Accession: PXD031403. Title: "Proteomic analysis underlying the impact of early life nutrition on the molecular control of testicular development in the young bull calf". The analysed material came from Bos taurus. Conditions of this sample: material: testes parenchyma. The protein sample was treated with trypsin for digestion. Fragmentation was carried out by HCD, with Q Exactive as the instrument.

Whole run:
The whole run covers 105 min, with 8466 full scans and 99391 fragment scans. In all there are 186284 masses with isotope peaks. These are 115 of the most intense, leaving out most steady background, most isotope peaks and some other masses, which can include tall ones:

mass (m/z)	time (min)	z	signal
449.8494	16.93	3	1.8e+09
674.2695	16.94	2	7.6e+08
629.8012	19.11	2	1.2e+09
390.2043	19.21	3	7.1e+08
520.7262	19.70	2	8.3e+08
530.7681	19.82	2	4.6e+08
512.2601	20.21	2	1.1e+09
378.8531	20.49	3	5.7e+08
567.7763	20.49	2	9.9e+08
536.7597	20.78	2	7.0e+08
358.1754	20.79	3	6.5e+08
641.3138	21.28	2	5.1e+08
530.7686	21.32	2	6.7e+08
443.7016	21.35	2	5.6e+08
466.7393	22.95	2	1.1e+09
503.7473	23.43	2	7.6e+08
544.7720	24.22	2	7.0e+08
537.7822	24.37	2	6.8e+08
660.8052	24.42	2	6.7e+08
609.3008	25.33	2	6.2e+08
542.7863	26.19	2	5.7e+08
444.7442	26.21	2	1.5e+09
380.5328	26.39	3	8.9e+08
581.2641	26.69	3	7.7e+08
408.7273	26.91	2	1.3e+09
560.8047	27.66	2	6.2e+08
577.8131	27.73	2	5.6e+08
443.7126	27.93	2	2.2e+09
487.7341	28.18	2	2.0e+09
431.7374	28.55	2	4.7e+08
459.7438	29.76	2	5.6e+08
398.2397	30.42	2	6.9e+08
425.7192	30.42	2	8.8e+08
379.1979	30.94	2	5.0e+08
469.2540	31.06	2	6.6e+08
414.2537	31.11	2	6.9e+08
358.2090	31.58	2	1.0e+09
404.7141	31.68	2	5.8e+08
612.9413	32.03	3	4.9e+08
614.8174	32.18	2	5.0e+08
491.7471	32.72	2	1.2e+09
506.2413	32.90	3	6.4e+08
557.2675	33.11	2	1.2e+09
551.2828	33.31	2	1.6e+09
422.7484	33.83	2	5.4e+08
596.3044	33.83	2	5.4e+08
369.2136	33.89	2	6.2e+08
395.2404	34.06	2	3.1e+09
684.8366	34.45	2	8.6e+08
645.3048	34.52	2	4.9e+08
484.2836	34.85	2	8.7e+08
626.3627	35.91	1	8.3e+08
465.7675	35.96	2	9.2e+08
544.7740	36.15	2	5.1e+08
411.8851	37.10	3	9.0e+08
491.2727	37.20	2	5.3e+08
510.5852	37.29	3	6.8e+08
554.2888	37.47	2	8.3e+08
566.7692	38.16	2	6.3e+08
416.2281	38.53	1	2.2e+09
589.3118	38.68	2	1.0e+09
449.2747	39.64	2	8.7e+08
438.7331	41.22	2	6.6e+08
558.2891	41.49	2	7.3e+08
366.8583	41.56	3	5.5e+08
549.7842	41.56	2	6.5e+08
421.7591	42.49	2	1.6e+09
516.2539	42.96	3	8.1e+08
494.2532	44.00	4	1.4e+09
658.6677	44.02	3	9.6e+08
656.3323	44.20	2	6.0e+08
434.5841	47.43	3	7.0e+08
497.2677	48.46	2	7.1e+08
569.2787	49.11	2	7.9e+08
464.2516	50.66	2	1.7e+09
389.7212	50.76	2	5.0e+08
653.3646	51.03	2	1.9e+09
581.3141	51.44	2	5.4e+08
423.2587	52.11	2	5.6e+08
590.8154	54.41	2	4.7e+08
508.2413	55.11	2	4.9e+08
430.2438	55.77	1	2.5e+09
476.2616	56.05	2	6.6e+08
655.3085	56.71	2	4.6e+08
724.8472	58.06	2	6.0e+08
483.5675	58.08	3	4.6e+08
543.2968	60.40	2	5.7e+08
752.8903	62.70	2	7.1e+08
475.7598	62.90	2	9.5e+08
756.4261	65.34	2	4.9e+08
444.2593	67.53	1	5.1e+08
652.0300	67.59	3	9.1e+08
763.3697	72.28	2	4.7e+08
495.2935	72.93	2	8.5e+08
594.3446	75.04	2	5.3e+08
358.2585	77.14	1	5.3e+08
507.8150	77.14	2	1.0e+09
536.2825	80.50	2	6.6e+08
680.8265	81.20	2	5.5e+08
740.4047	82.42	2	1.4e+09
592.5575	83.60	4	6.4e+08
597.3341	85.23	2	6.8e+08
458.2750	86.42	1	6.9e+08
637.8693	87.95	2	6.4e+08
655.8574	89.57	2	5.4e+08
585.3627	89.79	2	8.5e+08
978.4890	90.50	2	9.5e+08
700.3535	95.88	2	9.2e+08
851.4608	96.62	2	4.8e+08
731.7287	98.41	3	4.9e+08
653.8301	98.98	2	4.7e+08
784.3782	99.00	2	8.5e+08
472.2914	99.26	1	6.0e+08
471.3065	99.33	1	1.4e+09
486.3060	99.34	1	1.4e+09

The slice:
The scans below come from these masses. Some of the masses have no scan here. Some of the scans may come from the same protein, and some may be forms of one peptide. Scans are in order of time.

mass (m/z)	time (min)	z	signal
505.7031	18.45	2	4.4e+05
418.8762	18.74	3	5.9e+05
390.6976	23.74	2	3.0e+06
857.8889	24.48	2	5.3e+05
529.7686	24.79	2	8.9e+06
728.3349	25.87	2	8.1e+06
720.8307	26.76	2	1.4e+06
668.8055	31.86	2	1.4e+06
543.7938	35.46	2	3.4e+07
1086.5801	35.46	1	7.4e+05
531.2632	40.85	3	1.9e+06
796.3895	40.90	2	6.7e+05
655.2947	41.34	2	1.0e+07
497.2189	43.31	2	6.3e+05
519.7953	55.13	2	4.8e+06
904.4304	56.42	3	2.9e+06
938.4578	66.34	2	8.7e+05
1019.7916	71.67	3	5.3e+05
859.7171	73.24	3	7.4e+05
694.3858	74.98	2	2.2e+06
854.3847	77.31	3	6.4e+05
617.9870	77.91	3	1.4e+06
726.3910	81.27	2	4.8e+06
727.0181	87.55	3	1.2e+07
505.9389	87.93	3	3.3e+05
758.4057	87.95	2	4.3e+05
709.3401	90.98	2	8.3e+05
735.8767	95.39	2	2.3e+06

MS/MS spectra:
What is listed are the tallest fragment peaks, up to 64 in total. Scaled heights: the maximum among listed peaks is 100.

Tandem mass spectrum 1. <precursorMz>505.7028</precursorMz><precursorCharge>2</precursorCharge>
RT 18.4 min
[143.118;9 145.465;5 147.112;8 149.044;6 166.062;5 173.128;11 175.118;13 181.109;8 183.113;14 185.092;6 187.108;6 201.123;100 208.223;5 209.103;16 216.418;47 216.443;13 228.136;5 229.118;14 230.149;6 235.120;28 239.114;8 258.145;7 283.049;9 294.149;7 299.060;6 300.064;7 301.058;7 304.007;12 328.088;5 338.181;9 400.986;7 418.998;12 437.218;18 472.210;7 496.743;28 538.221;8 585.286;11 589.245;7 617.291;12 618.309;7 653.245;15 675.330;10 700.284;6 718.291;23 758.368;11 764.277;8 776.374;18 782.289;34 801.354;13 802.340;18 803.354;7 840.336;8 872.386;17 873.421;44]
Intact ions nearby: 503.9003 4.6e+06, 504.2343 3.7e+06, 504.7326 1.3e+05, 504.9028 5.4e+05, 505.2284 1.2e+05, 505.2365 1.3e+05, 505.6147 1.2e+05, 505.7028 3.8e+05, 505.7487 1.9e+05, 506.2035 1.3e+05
Match: DLEDDEM(ox)K
Posterior probability: 99%
Protein: RNA helicase (RIGI, A0ABI0NX25)
Annotation:
| m/z | ion |
|---|---|
| 147.112 | y1 |
| 201.123 | a2 |
| 229.118 | b2 |
| 230.149 | y2-CH4SO |
| 294.149 | y2 |
| 538.221 | y4 |
| 589.245 | y5-CH4SO |
| 653.245 | y5 |
| 718.291 | y6-CH4SO |
| 764.277 | y6-H2O |
| 782.289 | y6 |

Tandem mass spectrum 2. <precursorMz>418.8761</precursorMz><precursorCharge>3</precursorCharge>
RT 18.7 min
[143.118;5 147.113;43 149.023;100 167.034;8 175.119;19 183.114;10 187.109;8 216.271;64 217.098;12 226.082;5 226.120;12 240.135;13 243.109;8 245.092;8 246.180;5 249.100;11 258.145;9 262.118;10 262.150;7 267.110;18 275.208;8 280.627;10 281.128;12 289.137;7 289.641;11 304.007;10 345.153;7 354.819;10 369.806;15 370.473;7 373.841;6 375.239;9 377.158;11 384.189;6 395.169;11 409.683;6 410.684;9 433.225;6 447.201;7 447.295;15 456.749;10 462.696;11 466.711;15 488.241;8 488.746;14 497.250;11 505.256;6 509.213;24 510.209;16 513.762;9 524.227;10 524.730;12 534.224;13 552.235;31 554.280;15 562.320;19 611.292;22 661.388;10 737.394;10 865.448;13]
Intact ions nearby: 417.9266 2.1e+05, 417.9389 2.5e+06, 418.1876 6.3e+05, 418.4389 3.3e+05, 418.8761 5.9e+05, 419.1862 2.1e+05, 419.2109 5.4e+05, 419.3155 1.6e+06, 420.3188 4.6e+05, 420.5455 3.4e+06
Match: FNQGM(ox)VDTAKK
Posterior probability: 99%
Protein: Protein disulfide isomerase CRELD2 (CRELD2, Q2KIT5)
Annotation:
| m/z | ion |
|---|---|
| 147.113 | y1 |
| 245.092 | b2-NH3 |
| 262.118 | b2 |
| 275.208 | y2 |
| 433.225 | y8++ |
| 447.201 | b4 |
| 447.295 | y4 |
| 488.241 | y9-H2O++ |
| 488.746 | y9-NH3++ |
| 497.250 | y9++ |
| 554.280 | y10++ |
| 562.320 | y5 |
| 661.388 | y6 |
| 865.448 | y8 |

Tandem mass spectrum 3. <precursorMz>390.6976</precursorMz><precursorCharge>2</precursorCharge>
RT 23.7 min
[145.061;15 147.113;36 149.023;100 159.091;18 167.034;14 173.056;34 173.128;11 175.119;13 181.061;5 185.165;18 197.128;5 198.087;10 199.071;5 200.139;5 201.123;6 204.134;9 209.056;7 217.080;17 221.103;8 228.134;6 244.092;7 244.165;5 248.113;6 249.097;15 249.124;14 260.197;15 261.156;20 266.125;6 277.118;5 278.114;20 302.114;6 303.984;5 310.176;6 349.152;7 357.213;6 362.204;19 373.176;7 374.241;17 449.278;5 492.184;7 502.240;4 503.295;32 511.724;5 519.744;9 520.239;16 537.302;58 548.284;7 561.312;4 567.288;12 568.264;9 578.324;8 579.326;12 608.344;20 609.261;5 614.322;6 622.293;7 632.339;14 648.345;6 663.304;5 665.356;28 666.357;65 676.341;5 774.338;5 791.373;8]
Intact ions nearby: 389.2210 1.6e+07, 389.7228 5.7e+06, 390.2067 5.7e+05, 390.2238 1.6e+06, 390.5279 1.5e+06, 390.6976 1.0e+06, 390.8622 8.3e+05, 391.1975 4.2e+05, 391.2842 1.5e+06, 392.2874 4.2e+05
Match: DGAYNIK
Posterior probability: 99%
Protein: Fascin (FSCN1, Q3MHK9)
Annotation:
| m/z | ion |
|---|---|
| 145.061 | a2 |
| 147.113 | y1 |
| 173.056 | b2 |
| 244.092 | b3 |
| 260.197 | y2 |
| 349.152 | int(AYN) |
| 357.213 | y3-NH3 |
| 374.241 | y3 |
| 537.302 | y4 |
| 608.344 | y5 |
| 665.356 | y6 |

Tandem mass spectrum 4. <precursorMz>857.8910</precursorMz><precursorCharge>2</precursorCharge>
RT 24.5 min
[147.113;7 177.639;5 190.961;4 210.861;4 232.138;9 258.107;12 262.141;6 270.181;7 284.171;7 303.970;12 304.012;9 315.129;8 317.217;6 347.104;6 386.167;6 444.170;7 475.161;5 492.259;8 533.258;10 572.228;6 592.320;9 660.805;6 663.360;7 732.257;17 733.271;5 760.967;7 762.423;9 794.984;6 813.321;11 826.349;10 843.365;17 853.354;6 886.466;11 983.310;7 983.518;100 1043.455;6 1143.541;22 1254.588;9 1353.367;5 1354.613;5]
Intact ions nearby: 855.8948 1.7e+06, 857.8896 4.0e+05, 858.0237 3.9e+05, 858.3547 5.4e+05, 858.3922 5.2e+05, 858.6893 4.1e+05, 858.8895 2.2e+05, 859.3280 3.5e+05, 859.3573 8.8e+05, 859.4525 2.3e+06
Match: ADAGEQC(cam)PPSQQEGLK
Posterior probability: 99%
Protein: Collagen alpha-1(XVI) chain (COL16A1, A0AAA9TRJ7)
Annotation:
| m/z | ion |
|---|---|
| 147.113 | y1 |
| 258.107 | b3 |
| 315.129 | b4 |
| 317.217 | y3 |
| 386.167 | int(QQE) |
| 444.170 | b5 |
| 475.161 | int(GEQC(cam)) |
| 492.259 | y9++ |
| 572.228 | b6 |
| 732.257 | b7 |
| 886.466 | y8 |
| 983.518 | y9 |
| 1143.541 | y10 |

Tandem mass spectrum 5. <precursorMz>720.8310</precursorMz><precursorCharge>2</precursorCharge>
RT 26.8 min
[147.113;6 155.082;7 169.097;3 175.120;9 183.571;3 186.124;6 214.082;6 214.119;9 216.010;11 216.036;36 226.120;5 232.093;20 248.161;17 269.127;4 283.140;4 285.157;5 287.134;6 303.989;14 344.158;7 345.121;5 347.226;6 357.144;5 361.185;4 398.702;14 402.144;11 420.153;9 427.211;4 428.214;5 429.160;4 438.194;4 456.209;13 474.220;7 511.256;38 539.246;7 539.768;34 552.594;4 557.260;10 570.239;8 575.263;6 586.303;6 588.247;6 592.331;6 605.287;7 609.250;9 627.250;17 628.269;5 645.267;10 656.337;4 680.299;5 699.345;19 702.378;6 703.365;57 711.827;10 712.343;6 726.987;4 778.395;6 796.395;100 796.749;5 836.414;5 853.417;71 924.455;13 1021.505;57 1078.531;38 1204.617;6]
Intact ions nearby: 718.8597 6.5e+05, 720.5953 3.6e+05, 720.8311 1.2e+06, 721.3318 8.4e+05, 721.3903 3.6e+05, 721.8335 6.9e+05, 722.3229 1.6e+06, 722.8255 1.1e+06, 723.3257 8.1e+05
Match: SGSMGPAGPP(ox)GPAGER
Posterior probability: 70%
Protein: Collagen alpha-1(XVI) chain (COL16A1, A0AAA9TRJ7), if the peptide is right
Annotation:
| m/z | ion |
|---|---|
| 155.082 | int(GP) |
| 169.097 | int(PA) |
| 175.120 | y1 |
| 214.082 | b3-H2O |
| 226.120 | int(GPA) |
| 232.093 | b3 |
| 283.140 | int(GPAG) |
| 287.134 | y2-NH3 |
| 344.158 | y3-NH3 |
| 345.121 | b4-H2O |
| 361.185 | y3 |
| 398.702 | y8++ |
| 402.144 | b5-H2O |
| 420.153 | b5 |
| 427.211 | y9++ |
| 511.256 | y11++ |
| 539.768 | y12++ |
| 570.239 | b7-H2O |
| 586.303 | y6 |
| 588.247 | b7 |
| 605.287 | y13++ |
| 627.250 | b8-H2O |
| 645.267 | b8 |
| 699.345 | y7 |
| 711.827 | precursor-H2O++ |
| 778.395 | y8-H2O |
| 796.395 | y8 |
| 853.417 | y9 |
| 924.455 | y10 |
| 1021.505 | y11 |
| 1078.531 | y12 |

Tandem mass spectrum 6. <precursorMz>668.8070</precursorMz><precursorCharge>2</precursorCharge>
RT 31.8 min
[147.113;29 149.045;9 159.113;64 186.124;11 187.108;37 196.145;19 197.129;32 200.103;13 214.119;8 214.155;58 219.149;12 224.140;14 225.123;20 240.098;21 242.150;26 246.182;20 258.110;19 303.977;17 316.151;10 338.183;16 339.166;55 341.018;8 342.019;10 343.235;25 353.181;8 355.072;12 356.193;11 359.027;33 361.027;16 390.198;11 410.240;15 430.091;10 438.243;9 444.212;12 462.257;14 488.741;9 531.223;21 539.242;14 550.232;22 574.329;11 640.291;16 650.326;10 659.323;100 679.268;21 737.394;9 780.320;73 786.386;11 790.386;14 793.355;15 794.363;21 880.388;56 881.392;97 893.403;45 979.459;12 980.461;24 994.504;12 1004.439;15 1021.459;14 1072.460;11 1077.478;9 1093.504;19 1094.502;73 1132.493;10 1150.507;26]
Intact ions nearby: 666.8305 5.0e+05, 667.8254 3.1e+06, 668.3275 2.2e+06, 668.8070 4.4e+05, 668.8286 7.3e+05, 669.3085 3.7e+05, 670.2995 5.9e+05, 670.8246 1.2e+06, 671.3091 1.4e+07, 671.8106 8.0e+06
Match: SVEQLTEC(cam)GADK
Posterior probability: 99%
Protein: Gamma-parvin (PARVG, A0A3Q1MWG8)
Annotation:
| m/z | ion |
|---|---|
| 147.113 | y1 |
| 159.113 | a2 |
| 187.108 | b2 |
| 316.151 | b3 |
| 390.198 | y4 |
| 444.212 | b4 |
| 550.232 | y5 |
| 679.268 | y6 |
| 780.320 | y7 |
| 893.403 | y8 |
| 1004.439 | b9 |
| 1021.459 | y9 |
| 1132.493 | y10-H2O |
| 1150.507 | y10 |

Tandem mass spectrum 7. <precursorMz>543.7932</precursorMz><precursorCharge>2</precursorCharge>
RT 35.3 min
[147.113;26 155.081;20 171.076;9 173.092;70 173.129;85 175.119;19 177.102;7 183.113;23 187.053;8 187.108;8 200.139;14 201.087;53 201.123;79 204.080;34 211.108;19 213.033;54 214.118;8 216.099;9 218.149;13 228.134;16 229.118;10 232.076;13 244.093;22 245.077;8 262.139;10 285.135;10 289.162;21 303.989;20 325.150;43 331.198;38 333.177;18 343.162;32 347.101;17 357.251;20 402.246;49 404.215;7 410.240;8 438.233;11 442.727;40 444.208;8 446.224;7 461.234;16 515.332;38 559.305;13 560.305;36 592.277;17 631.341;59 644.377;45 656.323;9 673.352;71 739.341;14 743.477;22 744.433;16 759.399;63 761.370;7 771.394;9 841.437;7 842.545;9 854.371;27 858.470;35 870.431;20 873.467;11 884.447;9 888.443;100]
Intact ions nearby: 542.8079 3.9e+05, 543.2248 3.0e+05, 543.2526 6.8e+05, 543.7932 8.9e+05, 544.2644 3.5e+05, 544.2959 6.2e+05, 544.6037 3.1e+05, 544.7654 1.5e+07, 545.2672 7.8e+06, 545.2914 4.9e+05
Match: EVNLAVQDAK
Posterior probability: 99%
Protein: 4-trimethylaminobutyraldehyde dehydrogenase (ALDH9A1, Q2KJH9)
Annotation:
| m/z | ion |
|---|---|
| 147.113 | y1 |
| 200.139 | y2-H2O |
| 201.123 | a2 |
| 211.108 | b2-H2O |
| 218.149 | y2 |
| 229.118 | b2 |
| 325.150 | b3-H2O |
| 333.177 | y3 |
| 343.162 | b3 |
| 438.233 | b4-H2O |
| 444.208 | y4-NH3 |
| 461.234 | y4 |
| 560.305 | y5 |
| 631.341 | y6 |
| 744.433 | y7 |
| 841.437 | y8-NH3 |
| 858.470 | y8 |
Probable second peptide in the scan: C(cam)ADFGMAADK [z=2] - b2 232.076, y2 262.139, b3 347.101, y4 404.215, y6 592.277, y7 739.341, y8 854.371

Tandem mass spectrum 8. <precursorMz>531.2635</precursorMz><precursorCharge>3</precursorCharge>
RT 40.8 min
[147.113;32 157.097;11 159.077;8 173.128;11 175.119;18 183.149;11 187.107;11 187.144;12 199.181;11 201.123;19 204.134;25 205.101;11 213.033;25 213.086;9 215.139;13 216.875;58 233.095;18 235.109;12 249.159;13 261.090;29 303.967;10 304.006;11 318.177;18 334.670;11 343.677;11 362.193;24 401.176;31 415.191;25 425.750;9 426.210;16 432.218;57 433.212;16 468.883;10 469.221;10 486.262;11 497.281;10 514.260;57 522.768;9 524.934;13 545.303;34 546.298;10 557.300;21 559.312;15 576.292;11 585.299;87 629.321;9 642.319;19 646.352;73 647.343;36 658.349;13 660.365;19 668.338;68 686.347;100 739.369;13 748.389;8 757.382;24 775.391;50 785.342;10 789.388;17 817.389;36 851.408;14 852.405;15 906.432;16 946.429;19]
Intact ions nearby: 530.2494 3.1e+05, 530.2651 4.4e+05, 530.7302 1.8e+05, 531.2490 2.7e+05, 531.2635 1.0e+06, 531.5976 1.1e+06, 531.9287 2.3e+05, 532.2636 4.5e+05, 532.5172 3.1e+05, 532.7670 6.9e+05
Match: RDEIATMETINNGK
Posterior probability: 99%
Protein: 4-trimethylaminobutyraldehyde dehydrogenase (ALDH9A1, Q2KJH9)
Annotation:
| m/z | ion |
|---|---|
| 147.113 | y1 |
| 187.107 | y2-NH3 |
| 187.144 | int(TI-CO) |
| 204.134 | y2 |
| 205.101 | int(TM-CO) |
| 215.139 | int(TI) |
| 233.095 | int(TM) |
| 261.090 | int(ME) |
| 318.177 | y3 |
| 334.670 | b6-H2O++ |
| 343.677 | b6++ |
| 401.176 | b3 |
| 415.191 | y4-NH3 |
| 432.218 | y4 |
| 514.260 | b4 |
| 545.303 | y5 |
| 557.300 | a5 |
| 585.299 | b5 |
| 629.321 | y6-NH3 |
| 646.352 | y6 |
| 658.349 | a6 |
| 668.338 | b6-H2O |
| 686.347 | b6 |
| 757.382 | y7-H2O |
| 775.391 | y7 |
| 789.388 | a7 |
| 817.389 | b7 |
| 906.432 | y8 |
| 946.429 | b8 |

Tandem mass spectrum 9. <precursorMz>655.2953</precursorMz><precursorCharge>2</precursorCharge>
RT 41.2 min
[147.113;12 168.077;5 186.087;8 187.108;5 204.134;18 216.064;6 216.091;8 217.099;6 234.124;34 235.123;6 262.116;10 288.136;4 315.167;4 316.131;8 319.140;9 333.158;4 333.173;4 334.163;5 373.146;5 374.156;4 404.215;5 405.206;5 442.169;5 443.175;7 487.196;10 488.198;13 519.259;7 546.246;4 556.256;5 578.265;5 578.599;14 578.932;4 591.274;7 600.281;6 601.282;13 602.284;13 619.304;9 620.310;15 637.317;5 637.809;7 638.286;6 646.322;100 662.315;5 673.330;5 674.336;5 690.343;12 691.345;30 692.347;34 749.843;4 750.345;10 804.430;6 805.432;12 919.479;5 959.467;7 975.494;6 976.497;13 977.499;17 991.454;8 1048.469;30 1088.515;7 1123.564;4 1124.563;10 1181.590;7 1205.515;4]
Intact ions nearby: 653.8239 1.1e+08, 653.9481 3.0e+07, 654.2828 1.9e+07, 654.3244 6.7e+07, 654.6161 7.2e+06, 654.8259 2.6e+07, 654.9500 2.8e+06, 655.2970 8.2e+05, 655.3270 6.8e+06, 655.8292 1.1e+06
Match: NFGGGNTAWEEK
Posterior probability: 99%
Protein: Protein disulfide isomerase CRELD2 (CRELD2, Q2KIT5)
Annotation:
| m/z | ion |
|---|---|
| 147.113 | y1 |
| 234.124 | a2 |
| 262.116 | b2 |
| 319.140 | b3 |
| 405.206 | y3 |
| 591.274 | y4 |
| 662.315 | y5 |
| 991.454 | y9 |
| 1048.469 | y10 |
Probable second peptide in the scan: QGFGNIATNAEGK [z=2] - b2 186.087, y2 204.134, b3 333.158, y4 404.215, y6 619.304, y7 690.343

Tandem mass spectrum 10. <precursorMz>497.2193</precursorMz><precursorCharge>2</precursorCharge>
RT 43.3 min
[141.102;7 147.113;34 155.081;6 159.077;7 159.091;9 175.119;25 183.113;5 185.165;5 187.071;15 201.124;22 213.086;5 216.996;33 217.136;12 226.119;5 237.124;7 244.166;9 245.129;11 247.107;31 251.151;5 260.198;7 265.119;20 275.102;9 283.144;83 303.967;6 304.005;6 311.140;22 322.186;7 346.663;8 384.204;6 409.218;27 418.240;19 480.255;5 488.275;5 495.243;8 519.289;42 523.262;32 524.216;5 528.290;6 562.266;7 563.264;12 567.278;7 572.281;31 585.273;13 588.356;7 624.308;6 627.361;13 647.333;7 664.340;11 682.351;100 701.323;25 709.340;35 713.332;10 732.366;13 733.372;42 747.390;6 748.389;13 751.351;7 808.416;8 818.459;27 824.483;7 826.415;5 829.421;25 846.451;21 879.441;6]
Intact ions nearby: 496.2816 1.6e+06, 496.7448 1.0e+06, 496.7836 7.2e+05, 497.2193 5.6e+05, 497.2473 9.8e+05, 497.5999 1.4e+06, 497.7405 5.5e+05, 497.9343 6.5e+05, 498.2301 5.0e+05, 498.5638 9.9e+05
Match: EYEYSFR
Posterior probability: 90%
Protein: Multivesicular body subunit 12B (MVB12B, A0AAA9T2Y0)
Annotation:
| m/z | ion |
|---|---|
| 175.119 | y1 |
| 265.119 | a2 |
| 275.102 | b2-H2O |
| 322.186 | y2 |
| 409.218 | y3 |
| 572.281 | y4 |
| 701.323 | y5 |

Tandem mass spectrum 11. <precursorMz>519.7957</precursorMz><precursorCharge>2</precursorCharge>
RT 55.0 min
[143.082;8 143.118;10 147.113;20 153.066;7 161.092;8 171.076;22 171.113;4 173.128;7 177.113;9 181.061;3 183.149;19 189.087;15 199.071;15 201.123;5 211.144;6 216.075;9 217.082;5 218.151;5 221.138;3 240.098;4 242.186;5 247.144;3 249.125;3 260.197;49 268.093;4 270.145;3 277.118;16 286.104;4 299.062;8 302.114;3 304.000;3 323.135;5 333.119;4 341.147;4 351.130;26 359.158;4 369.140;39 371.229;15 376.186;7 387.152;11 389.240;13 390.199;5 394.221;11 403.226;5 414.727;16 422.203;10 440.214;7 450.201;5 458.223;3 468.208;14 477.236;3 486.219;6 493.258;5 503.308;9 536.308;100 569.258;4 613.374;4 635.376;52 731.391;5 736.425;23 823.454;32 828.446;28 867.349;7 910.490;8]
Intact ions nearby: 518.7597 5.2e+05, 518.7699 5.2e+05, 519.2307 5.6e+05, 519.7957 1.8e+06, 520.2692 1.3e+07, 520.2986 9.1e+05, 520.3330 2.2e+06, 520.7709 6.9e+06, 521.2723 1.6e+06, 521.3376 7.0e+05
Match: PLPGVGEELK
Posterior probability: 98%
Protein: Adenosylhomocysteinase (AHCYL1, A5PKK6)
Annotation:
| m/z | ion |
|---|---|
| 147.113 | y1 |
| 183.149 | a2 |
| 211.144 | b2 |
| 242.186 | y2-H2O |
| 260.197 | y2 |
| 371.229 | y3-H2O |
| 389.240 | y3 |
| 414.727 | y8++ |
| 440.214 | int(PGVGE) |
| 569.258 | int(PGVGEE) |
| 731.391 | y7 |
| 828.446 | y8 |

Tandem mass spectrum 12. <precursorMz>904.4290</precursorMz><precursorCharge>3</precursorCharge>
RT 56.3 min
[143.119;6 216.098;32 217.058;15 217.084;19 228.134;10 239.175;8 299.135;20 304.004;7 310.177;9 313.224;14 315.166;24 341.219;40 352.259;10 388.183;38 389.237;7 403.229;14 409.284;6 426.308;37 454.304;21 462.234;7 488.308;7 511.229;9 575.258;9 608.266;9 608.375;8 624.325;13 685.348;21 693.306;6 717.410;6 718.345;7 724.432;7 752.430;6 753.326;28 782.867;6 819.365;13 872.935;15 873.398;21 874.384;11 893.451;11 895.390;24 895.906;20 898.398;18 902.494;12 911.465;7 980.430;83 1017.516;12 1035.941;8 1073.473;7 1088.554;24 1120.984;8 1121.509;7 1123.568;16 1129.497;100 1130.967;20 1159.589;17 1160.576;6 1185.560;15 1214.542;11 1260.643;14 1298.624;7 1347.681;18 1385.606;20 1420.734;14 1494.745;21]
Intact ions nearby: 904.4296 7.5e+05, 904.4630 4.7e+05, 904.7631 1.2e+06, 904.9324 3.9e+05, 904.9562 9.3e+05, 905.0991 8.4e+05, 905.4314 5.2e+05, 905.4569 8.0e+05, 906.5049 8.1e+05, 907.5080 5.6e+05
Match: GLLGLP(ox)GQP(ox)GPP(ox)GHP(ox)GPP(ox)GEP(ox)GMDGAAGK
Posterior probability: 35%
Protein: Collagen alpha-1(XVI) chain (COL16A1, A0AAA9TRJ7), if the peptide is right
Annotation:
| m/z | ion |
|---|---|
| 143.119 | a2 |
| 299.135 | int(P(ox)GQ) |
| 313.224 | a4 |
| 341.219 | b4 |
| 403.229 | y5 |
| 426.308 | a5 |
| 454.304 | b5 |
| 575.258 | int(P(ox)GPP(ox)GH) |
| 608.266 | y13++ |
| 693.306 | y15++ |
| 724.432 | a8 |
| 752.430 | b8 |
| 753.326 | y16-NH3++ |
| 819.365 | y9 |
| 895.390 | y19++ |
| 980.430 | y21++ |
| 1035.941 | y22-NH3++ |
| 1120.984 | y24-NH3++ |
| 1129.497 | y24++ |
| 1214.542 | y26++ |
| 1385.606 | y15 |

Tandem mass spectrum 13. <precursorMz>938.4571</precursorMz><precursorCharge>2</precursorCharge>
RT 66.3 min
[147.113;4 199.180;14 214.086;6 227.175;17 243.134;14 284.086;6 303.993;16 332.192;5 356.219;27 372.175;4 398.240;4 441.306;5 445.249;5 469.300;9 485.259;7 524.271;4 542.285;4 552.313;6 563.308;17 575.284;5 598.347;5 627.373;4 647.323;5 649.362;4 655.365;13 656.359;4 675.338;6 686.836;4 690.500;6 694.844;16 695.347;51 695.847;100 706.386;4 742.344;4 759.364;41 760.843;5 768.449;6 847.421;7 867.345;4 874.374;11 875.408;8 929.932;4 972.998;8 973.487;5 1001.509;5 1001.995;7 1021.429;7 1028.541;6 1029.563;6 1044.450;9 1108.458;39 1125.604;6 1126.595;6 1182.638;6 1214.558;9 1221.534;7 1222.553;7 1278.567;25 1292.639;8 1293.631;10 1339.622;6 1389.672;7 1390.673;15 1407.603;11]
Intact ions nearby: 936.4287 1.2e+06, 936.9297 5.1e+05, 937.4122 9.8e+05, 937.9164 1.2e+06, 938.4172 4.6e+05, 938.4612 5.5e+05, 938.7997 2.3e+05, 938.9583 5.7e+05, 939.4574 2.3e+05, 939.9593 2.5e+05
Match: LLELEGISM(ox)DPSNENAK
Posterior probability: 99%
Protein: RNA helicase (RIGI, A0ABI0NX25)
Annotation:
| m/z | ion |
|---|---|
| 147.113 | y1 |
| 199.180 | a2 |
| 227.175 | b2 |
| 332.192 | y3 |
| 356.219 | b3 |
| 372.175 | int(ELE) |
| 441.306 | a4 |
| 469.300 | b4 |
| 485.259 | int(LELE) |
| 575.284 | y5 |
| 598.347 | b5 |
| 627.373 | a6 |
| 655.365 | b6 |
| 742.344 | y7-NH3 |
| 759.364 | y7 |
| 760.843 | y14++ |
| 768.449 | b7 |
| 874.374 | y8 |
| 929.932 | precursor-NH3++ |
| 1021.429 | y9 |
| 1108.458 | y10 |
| 1214.558 | y12-CH4SO |
| 1221.534 | y11 |
| 1278.567 | y12 |
| 1407.603 | y13 |

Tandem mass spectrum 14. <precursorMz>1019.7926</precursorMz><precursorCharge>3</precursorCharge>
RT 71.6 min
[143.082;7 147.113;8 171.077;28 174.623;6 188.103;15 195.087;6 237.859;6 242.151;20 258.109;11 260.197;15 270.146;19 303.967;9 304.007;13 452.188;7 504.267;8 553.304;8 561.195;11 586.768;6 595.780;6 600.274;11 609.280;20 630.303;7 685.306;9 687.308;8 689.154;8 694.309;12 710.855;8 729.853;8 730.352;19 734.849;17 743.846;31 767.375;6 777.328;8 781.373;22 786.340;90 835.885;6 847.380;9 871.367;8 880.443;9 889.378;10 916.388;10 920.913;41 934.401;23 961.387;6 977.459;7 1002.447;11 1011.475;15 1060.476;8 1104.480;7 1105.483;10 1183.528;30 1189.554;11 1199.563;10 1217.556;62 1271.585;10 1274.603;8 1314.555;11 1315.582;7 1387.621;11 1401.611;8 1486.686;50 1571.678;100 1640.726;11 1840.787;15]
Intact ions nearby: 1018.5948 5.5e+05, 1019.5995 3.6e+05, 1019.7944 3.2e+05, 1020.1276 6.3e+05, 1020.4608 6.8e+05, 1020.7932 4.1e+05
Match: GHP(ox)GSP(ox)GPAGSP(ox)GLP(ox)GVP(ox)GSMGDMVNYDEIK
Posterior probability: 65%
Protein: Collagen alpha-1(XVI) chain (COL16A1, A0AAA9TRJ7), if the peptide is right
Annotation:
| m/z | ion |
|---|---|
| 143.082 | int(P(ox)G-CO) |
| 147.113 | y1 |
| 171.077 | int(P(ox)G) |
| 195.087 | b2 |
| 258.109 | int(P(ox)GS) |
| 260.197 | y2 |
| 270.146 | int(P(ox)GV) |
| 452.188 | b5 |
| 504.267 | y4 |
| 561.195 | int(P(ox)GSMGD) |
| 600.274 | b14-H2O++ |
| 609.280 | b14++ |
| 685.306 | b16-H2O++ |
| 694.309 | b16++ |
| 734.849 | b17-H2O++ |
| 743.846 | b17++ |
| 777.328 | y14-H2O++ |
| 781.373 | y6 |
| 786.340 | y14++ |
| 835.885 | y15++ |
| 847.380 | b10 |
| 880.443 | y7 |
| 916.388 | b11-H2O |
| 920.913 | y17++ |
| 934.401 | b11 |
| 977.459 | y18++ |
| 1011.475 | y8 |
| 1104.480 | b13 |
| 1183.528 | y10 |
| 1189.554 | a14 |
| 1199.563 | b14-H2O |
| 1217.556 | b14 |
| 1314.555 | y11 |
| 1387.621 | b16 |
| 1401.611 | y12 |
| 1486.686 | b17 |
| 1571.678 | y14 |
| 1840.787 | y17 |

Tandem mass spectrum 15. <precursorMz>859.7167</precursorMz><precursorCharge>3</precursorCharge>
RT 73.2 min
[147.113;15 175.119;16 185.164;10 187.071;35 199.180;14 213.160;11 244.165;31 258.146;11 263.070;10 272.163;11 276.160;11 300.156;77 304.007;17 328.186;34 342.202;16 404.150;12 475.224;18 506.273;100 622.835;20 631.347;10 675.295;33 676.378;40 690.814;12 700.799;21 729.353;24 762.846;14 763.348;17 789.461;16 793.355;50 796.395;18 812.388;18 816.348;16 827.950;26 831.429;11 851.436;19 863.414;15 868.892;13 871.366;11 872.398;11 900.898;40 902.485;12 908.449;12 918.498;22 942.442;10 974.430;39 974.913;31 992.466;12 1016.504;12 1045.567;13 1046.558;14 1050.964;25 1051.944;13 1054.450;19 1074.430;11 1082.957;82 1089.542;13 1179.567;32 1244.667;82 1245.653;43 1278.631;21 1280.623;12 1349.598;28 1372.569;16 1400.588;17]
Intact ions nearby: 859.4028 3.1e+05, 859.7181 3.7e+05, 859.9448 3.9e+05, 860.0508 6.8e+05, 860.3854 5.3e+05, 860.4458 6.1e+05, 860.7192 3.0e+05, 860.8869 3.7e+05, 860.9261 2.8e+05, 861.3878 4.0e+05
Match: GELLGC(cam)FGLTEPNHGSDPSGM(ox)ETR
Posterior probability: 90%
Protein: Glutaryl-CoA dehydrogenase, mitochondrial (GCDH, Q2KHZ9)
Annotation:
| m/z | ion |
|---|---|
| 175.119 | y1 |
| 187.071 | b2 |
| 272.163 | a3 |
| 300.156 | b3 |
| 700.799 | y13++ |
| 729.353 | y7-CH4SO |
| 763.348 | b14++ |
| 793.355 | y7 |
| 868.892 | y17-CH4SO++ |
| 872.398 | y16++ |
| 900.898 | y17++ |
| 974.430 | y18++ |
| 1050.964 | y20-CH4SO++ |
| 1054.450 | y19++ |
| 1074.430 | y20-NH3++ |
| 1082.957 | y20++ |
| 1400.588 | y13 |

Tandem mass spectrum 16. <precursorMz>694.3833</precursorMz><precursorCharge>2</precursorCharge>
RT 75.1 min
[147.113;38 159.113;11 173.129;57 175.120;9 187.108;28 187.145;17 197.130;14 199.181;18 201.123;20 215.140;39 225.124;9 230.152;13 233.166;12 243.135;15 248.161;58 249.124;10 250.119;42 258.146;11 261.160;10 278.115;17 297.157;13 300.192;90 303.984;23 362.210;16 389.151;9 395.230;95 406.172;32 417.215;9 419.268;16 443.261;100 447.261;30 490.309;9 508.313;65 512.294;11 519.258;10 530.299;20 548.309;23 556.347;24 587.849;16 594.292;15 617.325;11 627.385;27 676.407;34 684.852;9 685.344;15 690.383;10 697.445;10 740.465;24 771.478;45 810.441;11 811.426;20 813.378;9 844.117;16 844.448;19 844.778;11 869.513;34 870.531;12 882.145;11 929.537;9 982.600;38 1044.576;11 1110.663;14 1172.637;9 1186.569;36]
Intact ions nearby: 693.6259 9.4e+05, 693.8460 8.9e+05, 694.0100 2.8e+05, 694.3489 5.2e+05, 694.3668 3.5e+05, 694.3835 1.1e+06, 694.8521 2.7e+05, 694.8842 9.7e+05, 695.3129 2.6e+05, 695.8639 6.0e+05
Match: NYQLELALPAQK
Posterior probability: 99%
Protein: RNA helicase (RIGI, A0ABI0NX25)
Annotation:
| m/z | ion |
|---|---|
| 147.113 | y1 |
| 250.119 | a2 |
| 258.146 | y2-NH3 |
| 278.115 | b2 |
| 297.157 | int(PAQ) |
| 389.151 | b3-NH3 |
| 406.172 | b3 |
| 443.261 | y4 |
| 519.258 | b4 |
| 556.347 | y5 |
| 627.385 | y6 |
| 740.465 | y7 |
| 869.513 | y8 |
| 982.600 | y9 |
| 1110.663 | y10 |

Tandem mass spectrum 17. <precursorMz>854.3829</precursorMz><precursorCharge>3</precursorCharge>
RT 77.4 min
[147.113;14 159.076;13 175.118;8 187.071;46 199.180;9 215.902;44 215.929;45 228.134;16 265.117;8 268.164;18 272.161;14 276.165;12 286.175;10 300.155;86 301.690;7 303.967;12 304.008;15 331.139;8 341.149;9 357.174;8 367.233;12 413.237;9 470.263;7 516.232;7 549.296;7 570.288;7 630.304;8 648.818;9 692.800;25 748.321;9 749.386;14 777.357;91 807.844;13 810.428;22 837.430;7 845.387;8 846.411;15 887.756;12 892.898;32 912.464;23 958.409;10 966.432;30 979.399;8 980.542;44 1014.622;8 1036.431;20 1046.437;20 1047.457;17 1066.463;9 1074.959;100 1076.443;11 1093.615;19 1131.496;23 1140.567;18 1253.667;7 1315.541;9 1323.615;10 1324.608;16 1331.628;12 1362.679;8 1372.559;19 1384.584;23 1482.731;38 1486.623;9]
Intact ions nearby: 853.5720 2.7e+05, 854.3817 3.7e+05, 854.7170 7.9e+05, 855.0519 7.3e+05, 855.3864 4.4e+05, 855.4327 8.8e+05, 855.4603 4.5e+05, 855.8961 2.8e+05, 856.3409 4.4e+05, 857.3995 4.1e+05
Compared with scan 15, the neutral mass is about 16.00 Da lighter. Recurring here: scan 15's b2, b3 and y1. Shifted by that mass, divided by the ion's charge: scan 15's y13 to 1384.584, y13++ to 692.800, y18++ to 966.432, y19++ to 1046.437, y20++ to 1074.959.
Match: GELLGC(cam)FGLTEPNHGSDPSGMETR
Posterior probability: 99%
Protein: Glutaryl-CoA dehydrogenase, mitochondrial (GCDH, Q2KHZ9)
Annotation:
| m/z | ion |
|---|---|
| 159.076 | a2 |
| 175.118 | y1 |
| 187.071 | b2 |
| 272.161 | a3 |
| 276.165 | y2 |
| 300.155 | b3 |
| 413.237 | b4 |
| 470.263 | b5 |
| 692.800 | y13++ |
| 748.321 | y14-H2O++ |
| 777.357 | b7 |
| 807.844 | y15++ |
| 892.898 | b17++ |
| 966.432 | y18++ |
| 979.399 | y9 |
| 1036.431 | y10 |
| 1046.437 | y19++ |
| 1074.959 | y20++ |
| 1131.496 | y21++ |
| 1384.584 | y13 |

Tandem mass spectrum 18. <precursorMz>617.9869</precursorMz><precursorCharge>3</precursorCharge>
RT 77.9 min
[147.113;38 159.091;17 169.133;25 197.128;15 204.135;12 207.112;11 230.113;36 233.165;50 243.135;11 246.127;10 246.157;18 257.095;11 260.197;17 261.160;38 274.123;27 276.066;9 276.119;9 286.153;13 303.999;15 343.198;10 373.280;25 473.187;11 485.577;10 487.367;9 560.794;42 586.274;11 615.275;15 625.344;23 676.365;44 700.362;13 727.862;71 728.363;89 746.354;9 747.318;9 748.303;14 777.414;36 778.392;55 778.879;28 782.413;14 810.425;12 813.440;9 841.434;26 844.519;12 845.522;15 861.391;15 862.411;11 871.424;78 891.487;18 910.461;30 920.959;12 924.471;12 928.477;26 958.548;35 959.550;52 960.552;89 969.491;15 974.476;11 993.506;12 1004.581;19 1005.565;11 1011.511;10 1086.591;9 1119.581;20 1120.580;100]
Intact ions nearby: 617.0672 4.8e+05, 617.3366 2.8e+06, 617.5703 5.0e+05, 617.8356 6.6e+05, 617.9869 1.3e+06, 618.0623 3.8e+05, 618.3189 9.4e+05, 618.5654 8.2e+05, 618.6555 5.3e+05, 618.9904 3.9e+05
Match: DERVDLLSFTGSTQVGK
Posterior probability: 99%
Protein: Alpha-aminoadipic semialdehyde dehydrogenase (ALDH7A1, Q2KJC9)
Annotation:
| m/z | ion |
|---|---|
| 147.113 | y1 |
| 204.135 | y2 |
| 615.275 | b5 |
| 676.365 | y7 |
| 700.362 | a6 |
| 728.363 | b6 |
| 777.414 | y8 |
| 841.434 | b7 |
| 910.461 | b8-H2O |
| 924.471 | y9 |
| 928.477 | b8 |
| 993.506 | y10-H2O |
| 1011.511 | y10 |

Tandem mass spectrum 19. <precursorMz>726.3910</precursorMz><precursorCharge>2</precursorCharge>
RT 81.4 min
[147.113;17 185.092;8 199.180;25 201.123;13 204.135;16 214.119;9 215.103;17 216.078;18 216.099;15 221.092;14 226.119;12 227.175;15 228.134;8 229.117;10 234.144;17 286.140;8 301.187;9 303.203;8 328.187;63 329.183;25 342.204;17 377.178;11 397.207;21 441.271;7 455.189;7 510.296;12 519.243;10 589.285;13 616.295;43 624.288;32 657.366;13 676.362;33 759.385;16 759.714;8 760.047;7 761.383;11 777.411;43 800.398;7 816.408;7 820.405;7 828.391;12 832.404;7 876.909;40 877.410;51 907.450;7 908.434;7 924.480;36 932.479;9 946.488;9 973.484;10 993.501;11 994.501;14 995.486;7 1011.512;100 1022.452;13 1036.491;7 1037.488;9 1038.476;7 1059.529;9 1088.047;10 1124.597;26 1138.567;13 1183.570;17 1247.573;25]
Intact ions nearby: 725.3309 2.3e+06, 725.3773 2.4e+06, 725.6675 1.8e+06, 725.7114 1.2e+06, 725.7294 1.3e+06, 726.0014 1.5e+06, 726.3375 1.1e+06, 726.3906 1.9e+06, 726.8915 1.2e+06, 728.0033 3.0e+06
Against scan 18, the neutral mass is about 400.17 Da lighter. Shared peaks include that scan's y1, y2, y7, y8, y9 and y10. Shifted by that mass: that scan's b5 to 215.103 (b2 here), b6 to 328.187 (b3 here), b7 to 441.271 (b4 here).
Match: VDLLSFTGSTQVGK
Posterior probability: 99%
Protein: Alpha-aminoadipic semialdehyde dehydrogenase (ALDH7A1, Q2KJC9)
Annotation:
| m/z | ion |
|---|---|
| 147.113 | y1 |
| 204.135 | y2 |
| 215.103 | b2 |
| 303.203 | y3 |
| 328.187 | b3 |
| 329.183 | int(TQV) |
| 342.204 | int(DLL) |
| 441.271 | b4 |
| 510.296 | b5-H2O |
| 657.366 | b6-H2O |
| 676.362 | y7 |
| 777.411 | y8 |
| 907.450 | y9-NH3 |
| 924.480 | y9 |
| 993.501 | y10-H2O |
| 1011.512 | y10 |
| 1124.597 | y11 |

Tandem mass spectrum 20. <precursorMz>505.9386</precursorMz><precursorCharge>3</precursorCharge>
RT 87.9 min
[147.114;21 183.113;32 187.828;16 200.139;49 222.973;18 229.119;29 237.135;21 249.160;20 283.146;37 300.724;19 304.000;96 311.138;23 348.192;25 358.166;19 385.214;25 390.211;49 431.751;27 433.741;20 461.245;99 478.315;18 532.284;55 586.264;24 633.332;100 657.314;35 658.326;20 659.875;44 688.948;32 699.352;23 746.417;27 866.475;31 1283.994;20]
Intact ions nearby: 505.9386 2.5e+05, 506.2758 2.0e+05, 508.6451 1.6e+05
Match: LDVEEIALTAASQR
Posterior probability: 99%
Protein: Gamma-parvin (PARVG, A0A3Q1MWG8)
Annotation:
| m/z | ion |
|---|---|
| 229.119 | b2 |
| 390.211 | y3 |
| 461.245 | y4 |
| 532.284 | y5 |
| 586.264 | b5 |
| 633.332 | y6 |
| 699.352 | b6 |
| 746.417 | y7 |

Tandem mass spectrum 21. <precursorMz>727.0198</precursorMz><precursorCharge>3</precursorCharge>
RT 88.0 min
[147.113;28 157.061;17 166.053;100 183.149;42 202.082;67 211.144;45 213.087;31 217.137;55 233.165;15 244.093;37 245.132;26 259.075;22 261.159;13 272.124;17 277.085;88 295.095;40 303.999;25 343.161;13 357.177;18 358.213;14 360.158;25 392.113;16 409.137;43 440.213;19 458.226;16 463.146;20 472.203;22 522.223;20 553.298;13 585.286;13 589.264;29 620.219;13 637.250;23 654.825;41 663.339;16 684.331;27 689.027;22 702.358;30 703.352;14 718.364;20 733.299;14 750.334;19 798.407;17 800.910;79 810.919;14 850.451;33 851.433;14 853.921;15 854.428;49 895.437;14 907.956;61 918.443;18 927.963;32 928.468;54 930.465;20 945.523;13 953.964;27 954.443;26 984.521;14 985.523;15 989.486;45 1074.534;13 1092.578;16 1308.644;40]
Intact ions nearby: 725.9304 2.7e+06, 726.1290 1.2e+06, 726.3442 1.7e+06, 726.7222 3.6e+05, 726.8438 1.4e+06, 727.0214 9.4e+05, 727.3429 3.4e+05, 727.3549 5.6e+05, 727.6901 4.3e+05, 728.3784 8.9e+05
Match: SNYDVFQLEFRDGAYNIK
Posterior probability: 90%
Protein: Fascin (FSCN1, Q3MHK9)
Annotation:
| m/z | ion |
|---|---|
| 147.113 | y1 |
| 202.082 | b2 |
| 244.093 | int(DGA) |
| 463.146 | b4-NH3 |
| 654.825 | y11-NH3++ |
| 663.339 | y11++ |
| 718.364 | y12-H2O++ |
| 800.910 | y13++ |
| 850.451 | y14++ |
| 907.956 | y15++ |
| 989.486 | y16++ |
| 1308.644 | y11-NH3 |
Probable second peptide in the scan: MLDQTLLDLNEM(ox) [z=2] - y1 166.053, b2 245.132, y2 295.095, b3 360.158, y3 409.137, y4 522.223, b5 589.264, y5 637.250, y6 750.334, b8 930.465

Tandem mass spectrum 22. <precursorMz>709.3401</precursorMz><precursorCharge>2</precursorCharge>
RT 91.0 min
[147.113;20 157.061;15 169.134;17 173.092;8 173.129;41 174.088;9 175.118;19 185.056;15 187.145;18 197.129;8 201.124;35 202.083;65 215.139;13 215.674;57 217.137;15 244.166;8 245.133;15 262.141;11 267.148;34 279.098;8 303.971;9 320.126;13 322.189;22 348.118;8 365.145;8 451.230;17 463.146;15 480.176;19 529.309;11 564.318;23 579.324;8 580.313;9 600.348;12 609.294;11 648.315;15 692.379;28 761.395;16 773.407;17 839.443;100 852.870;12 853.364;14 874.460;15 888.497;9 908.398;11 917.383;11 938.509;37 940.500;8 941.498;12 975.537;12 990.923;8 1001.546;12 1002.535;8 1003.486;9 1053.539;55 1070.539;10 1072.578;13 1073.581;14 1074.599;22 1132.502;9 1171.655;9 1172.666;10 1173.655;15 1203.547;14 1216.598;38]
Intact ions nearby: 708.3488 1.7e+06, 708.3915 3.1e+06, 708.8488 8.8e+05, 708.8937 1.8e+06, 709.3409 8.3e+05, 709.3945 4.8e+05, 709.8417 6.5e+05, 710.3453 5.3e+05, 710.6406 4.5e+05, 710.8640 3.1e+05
Match: SNYDVFQLEFR
Posterior probability: 99%
Protein: Fascin (FSCN1, Q3MHK9)
Annotation:
| m/z | ion |
|---|---|
| 174.088 | a2 |
| 175.118 | y1 |
| 185.056 | b2-NH3 |
| 202.083 | b2 |
| 279.098 | int(YD) |
| 322.189 | y2 |
| 348.118 | b3-NH3 |
| 365.145 | b3 |
| 451.230 | y3 |
| 463.146 | b4-NH3 |
| 480.176 | b4 |
| 564.318 | y4 |
| 692.379 | y5 |
| 839.443 | y6 |
| 938.509 | y7 |
| 1053.539 | y8 |
| 1216.598 | y9 |

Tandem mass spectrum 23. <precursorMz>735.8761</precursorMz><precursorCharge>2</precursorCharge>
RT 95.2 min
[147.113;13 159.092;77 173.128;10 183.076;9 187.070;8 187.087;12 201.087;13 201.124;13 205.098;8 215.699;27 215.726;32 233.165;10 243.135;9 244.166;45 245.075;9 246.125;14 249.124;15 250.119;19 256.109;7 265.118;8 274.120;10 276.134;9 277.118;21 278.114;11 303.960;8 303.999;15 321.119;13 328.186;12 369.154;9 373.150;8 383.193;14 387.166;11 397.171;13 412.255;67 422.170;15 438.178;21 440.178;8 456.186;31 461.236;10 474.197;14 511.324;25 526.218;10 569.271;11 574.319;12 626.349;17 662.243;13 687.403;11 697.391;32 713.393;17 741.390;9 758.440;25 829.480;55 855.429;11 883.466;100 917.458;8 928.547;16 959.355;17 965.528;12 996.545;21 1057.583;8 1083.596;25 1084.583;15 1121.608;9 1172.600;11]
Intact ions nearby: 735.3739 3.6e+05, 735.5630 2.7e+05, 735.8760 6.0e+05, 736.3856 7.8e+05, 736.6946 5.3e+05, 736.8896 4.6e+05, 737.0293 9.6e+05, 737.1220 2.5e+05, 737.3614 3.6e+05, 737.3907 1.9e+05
Match: EAWSIWADVPAPK via the M+1 peak
Posterior probability: 99%
Protein: Alpha-aminoadipic semialdehyde dehydrogenase (ALDH7A1, Q2KJC9)
Annotation:
| m/z | ion |
|---|---|
| 147.113 | y1 |
| 159.092 | imm W |
| 173.128 | int(SI-CO) |
| 183.076 | b2-H2O |
| 187.070 | int(AD) |
| 201.087 | b2 |
| 201.124 | int(SI) |
| 244.166 | y2 |
| 246.125 | int(WS-CO) |
| 256.109 | int(WS-H2O) |
| 274.120 | int(WS) |
| 369.154 | b3-H2O |
| 373.150 | int(WAD) |
| 383.193 | int(ADVP) |
| 387.166 | b3 |
| 412.255 | y4 |
| 456.186 | b4-H2O |
| 474.197 | b4 |
| 511.324 | y5 |
| 569.271 | b5-H2O |
| 626.349 | y6 |
| 697.391 | y7 |
| 883.466 | y8 |
| 996.545 | y9 |

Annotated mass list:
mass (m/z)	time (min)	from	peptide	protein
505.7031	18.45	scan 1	DLEDDEM(ox)K	RIGI
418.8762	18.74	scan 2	FNQGM(ox)VDTAKK	CRELD2
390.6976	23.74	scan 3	DGAYNIK	FSCN1
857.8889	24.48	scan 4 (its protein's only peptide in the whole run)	ADAGEQC(cam)PPSQQEGLK	COL16A1 (rests on one peptide)
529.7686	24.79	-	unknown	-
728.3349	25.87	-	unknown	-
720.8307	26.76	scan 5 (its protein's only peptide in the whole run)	SGSMGPAGPP(ox)GPAGER (uncertain)	COL16A1, if the peptide is right (rests on one peptide)
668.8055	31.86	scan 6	SVEQLTEC(cam)GADK	PARVG
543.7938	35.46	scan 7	EVNLAVQDAK	ALDH9A1
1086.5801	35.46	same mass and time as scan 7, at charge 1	EVNLAVQDAK	ALDH9A1
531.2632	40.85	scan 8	RDEIATMETINNGK	ALDH9A1
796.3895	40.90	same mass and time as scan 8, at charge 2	RDEIATMETINNGK	ALDH9A1
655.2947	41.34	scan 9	NFGGGNTAWEEK	CRELD2
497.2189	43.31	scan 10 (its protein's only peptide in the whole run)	EYEYSFR	MVB12B (rests on one peptide)
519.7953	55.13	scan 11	PLPGVGEELK	AHCYL1
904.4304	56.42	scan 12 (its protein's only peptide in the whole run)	GLLGLP(ox)GQP(ox)GPP(ox)GHP(ox)GPP(ox)GEP(ox)GMDGAAGK (only a guess)	COL16A1, if the peptide is right (rests on one peptide)
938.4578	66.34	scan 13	LLELEGISM(ox)DPSNENAK	RIGI
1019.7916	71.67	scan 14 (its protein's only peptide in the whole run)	GHP(ox)GSP(ox)GPAGSP(ox)GLP(ox)GVP(ox)GSMGDMVNYDEIK (uncertain)	COL16A1, if the peptide is right (rests on one peptide)
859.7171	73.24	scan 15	GELLGC(cam)FGLTEPNHGSDPSGM(ox)ETR	GCDH
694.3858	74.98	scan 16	NYQLELALPAQK	RIGI
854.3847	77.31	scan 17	GELLGC(cam)FGLTEPNHGSDPSGMETR	GCDH
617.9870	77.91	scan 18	DERVDLLSFTGSTQVGK	ALDH7A1
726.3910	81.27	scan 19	VDLLSFTGSTQVGK	ALDH7A1
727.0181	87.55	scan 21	SNYDVFQLEFRDGAYNIK	FSCN1
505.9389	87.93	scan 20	LDVEEIALTAASQR	PARVG
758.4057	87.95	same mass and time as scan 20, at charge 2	LDVEEIALTAASQR	PARVG
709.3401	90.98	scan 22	SNYDVFQLEFR	FSCN1
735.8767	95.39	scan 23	EAWSIWADVPAPK via the M+1 peak	ALDH7A1

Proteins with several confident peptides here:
- Scans 1, 13 and 16: 3 peptides of RNA helicase (RIGI, A0ABI0NX25). These scans cover residues 274-281, 318-329 and 672-688 of its 1017 residues.
- Scans 2 and 9: 2 peptides of Protein disulfide isomerase CRELD2 (CRELD2, Q2KIT5). These scans cover residues 38-60 of its 351 residues.
- Scans 3, 21 and 22: 3 peptides of Fascin (FSCN1, Q3MHK9). These scans cover residues 409-426 of its 493 residues.
- Scans 6 and 20: 2 peptides of Gamma-parvin (PARVG, A0A3Q1MWG8). These scans cover residues 187-200 and 276-287 of its 428 residues.
- Scans 7 and 8: 2 peptides of 4-trimethylaminobutyraldehyde dehydrogenase (ALDH9A1, Q2KJH9). These scans cover residues 50-59 and 88-101 of its 494 residues.
- Scans 18, 19 and 23: 3 peptides of Alpha-aminoadipic semialdehyde dehydrogenase (ALDH7A1, Q2KJC9). These scans cover residues 97-109 and 264-280 of its 539 residues.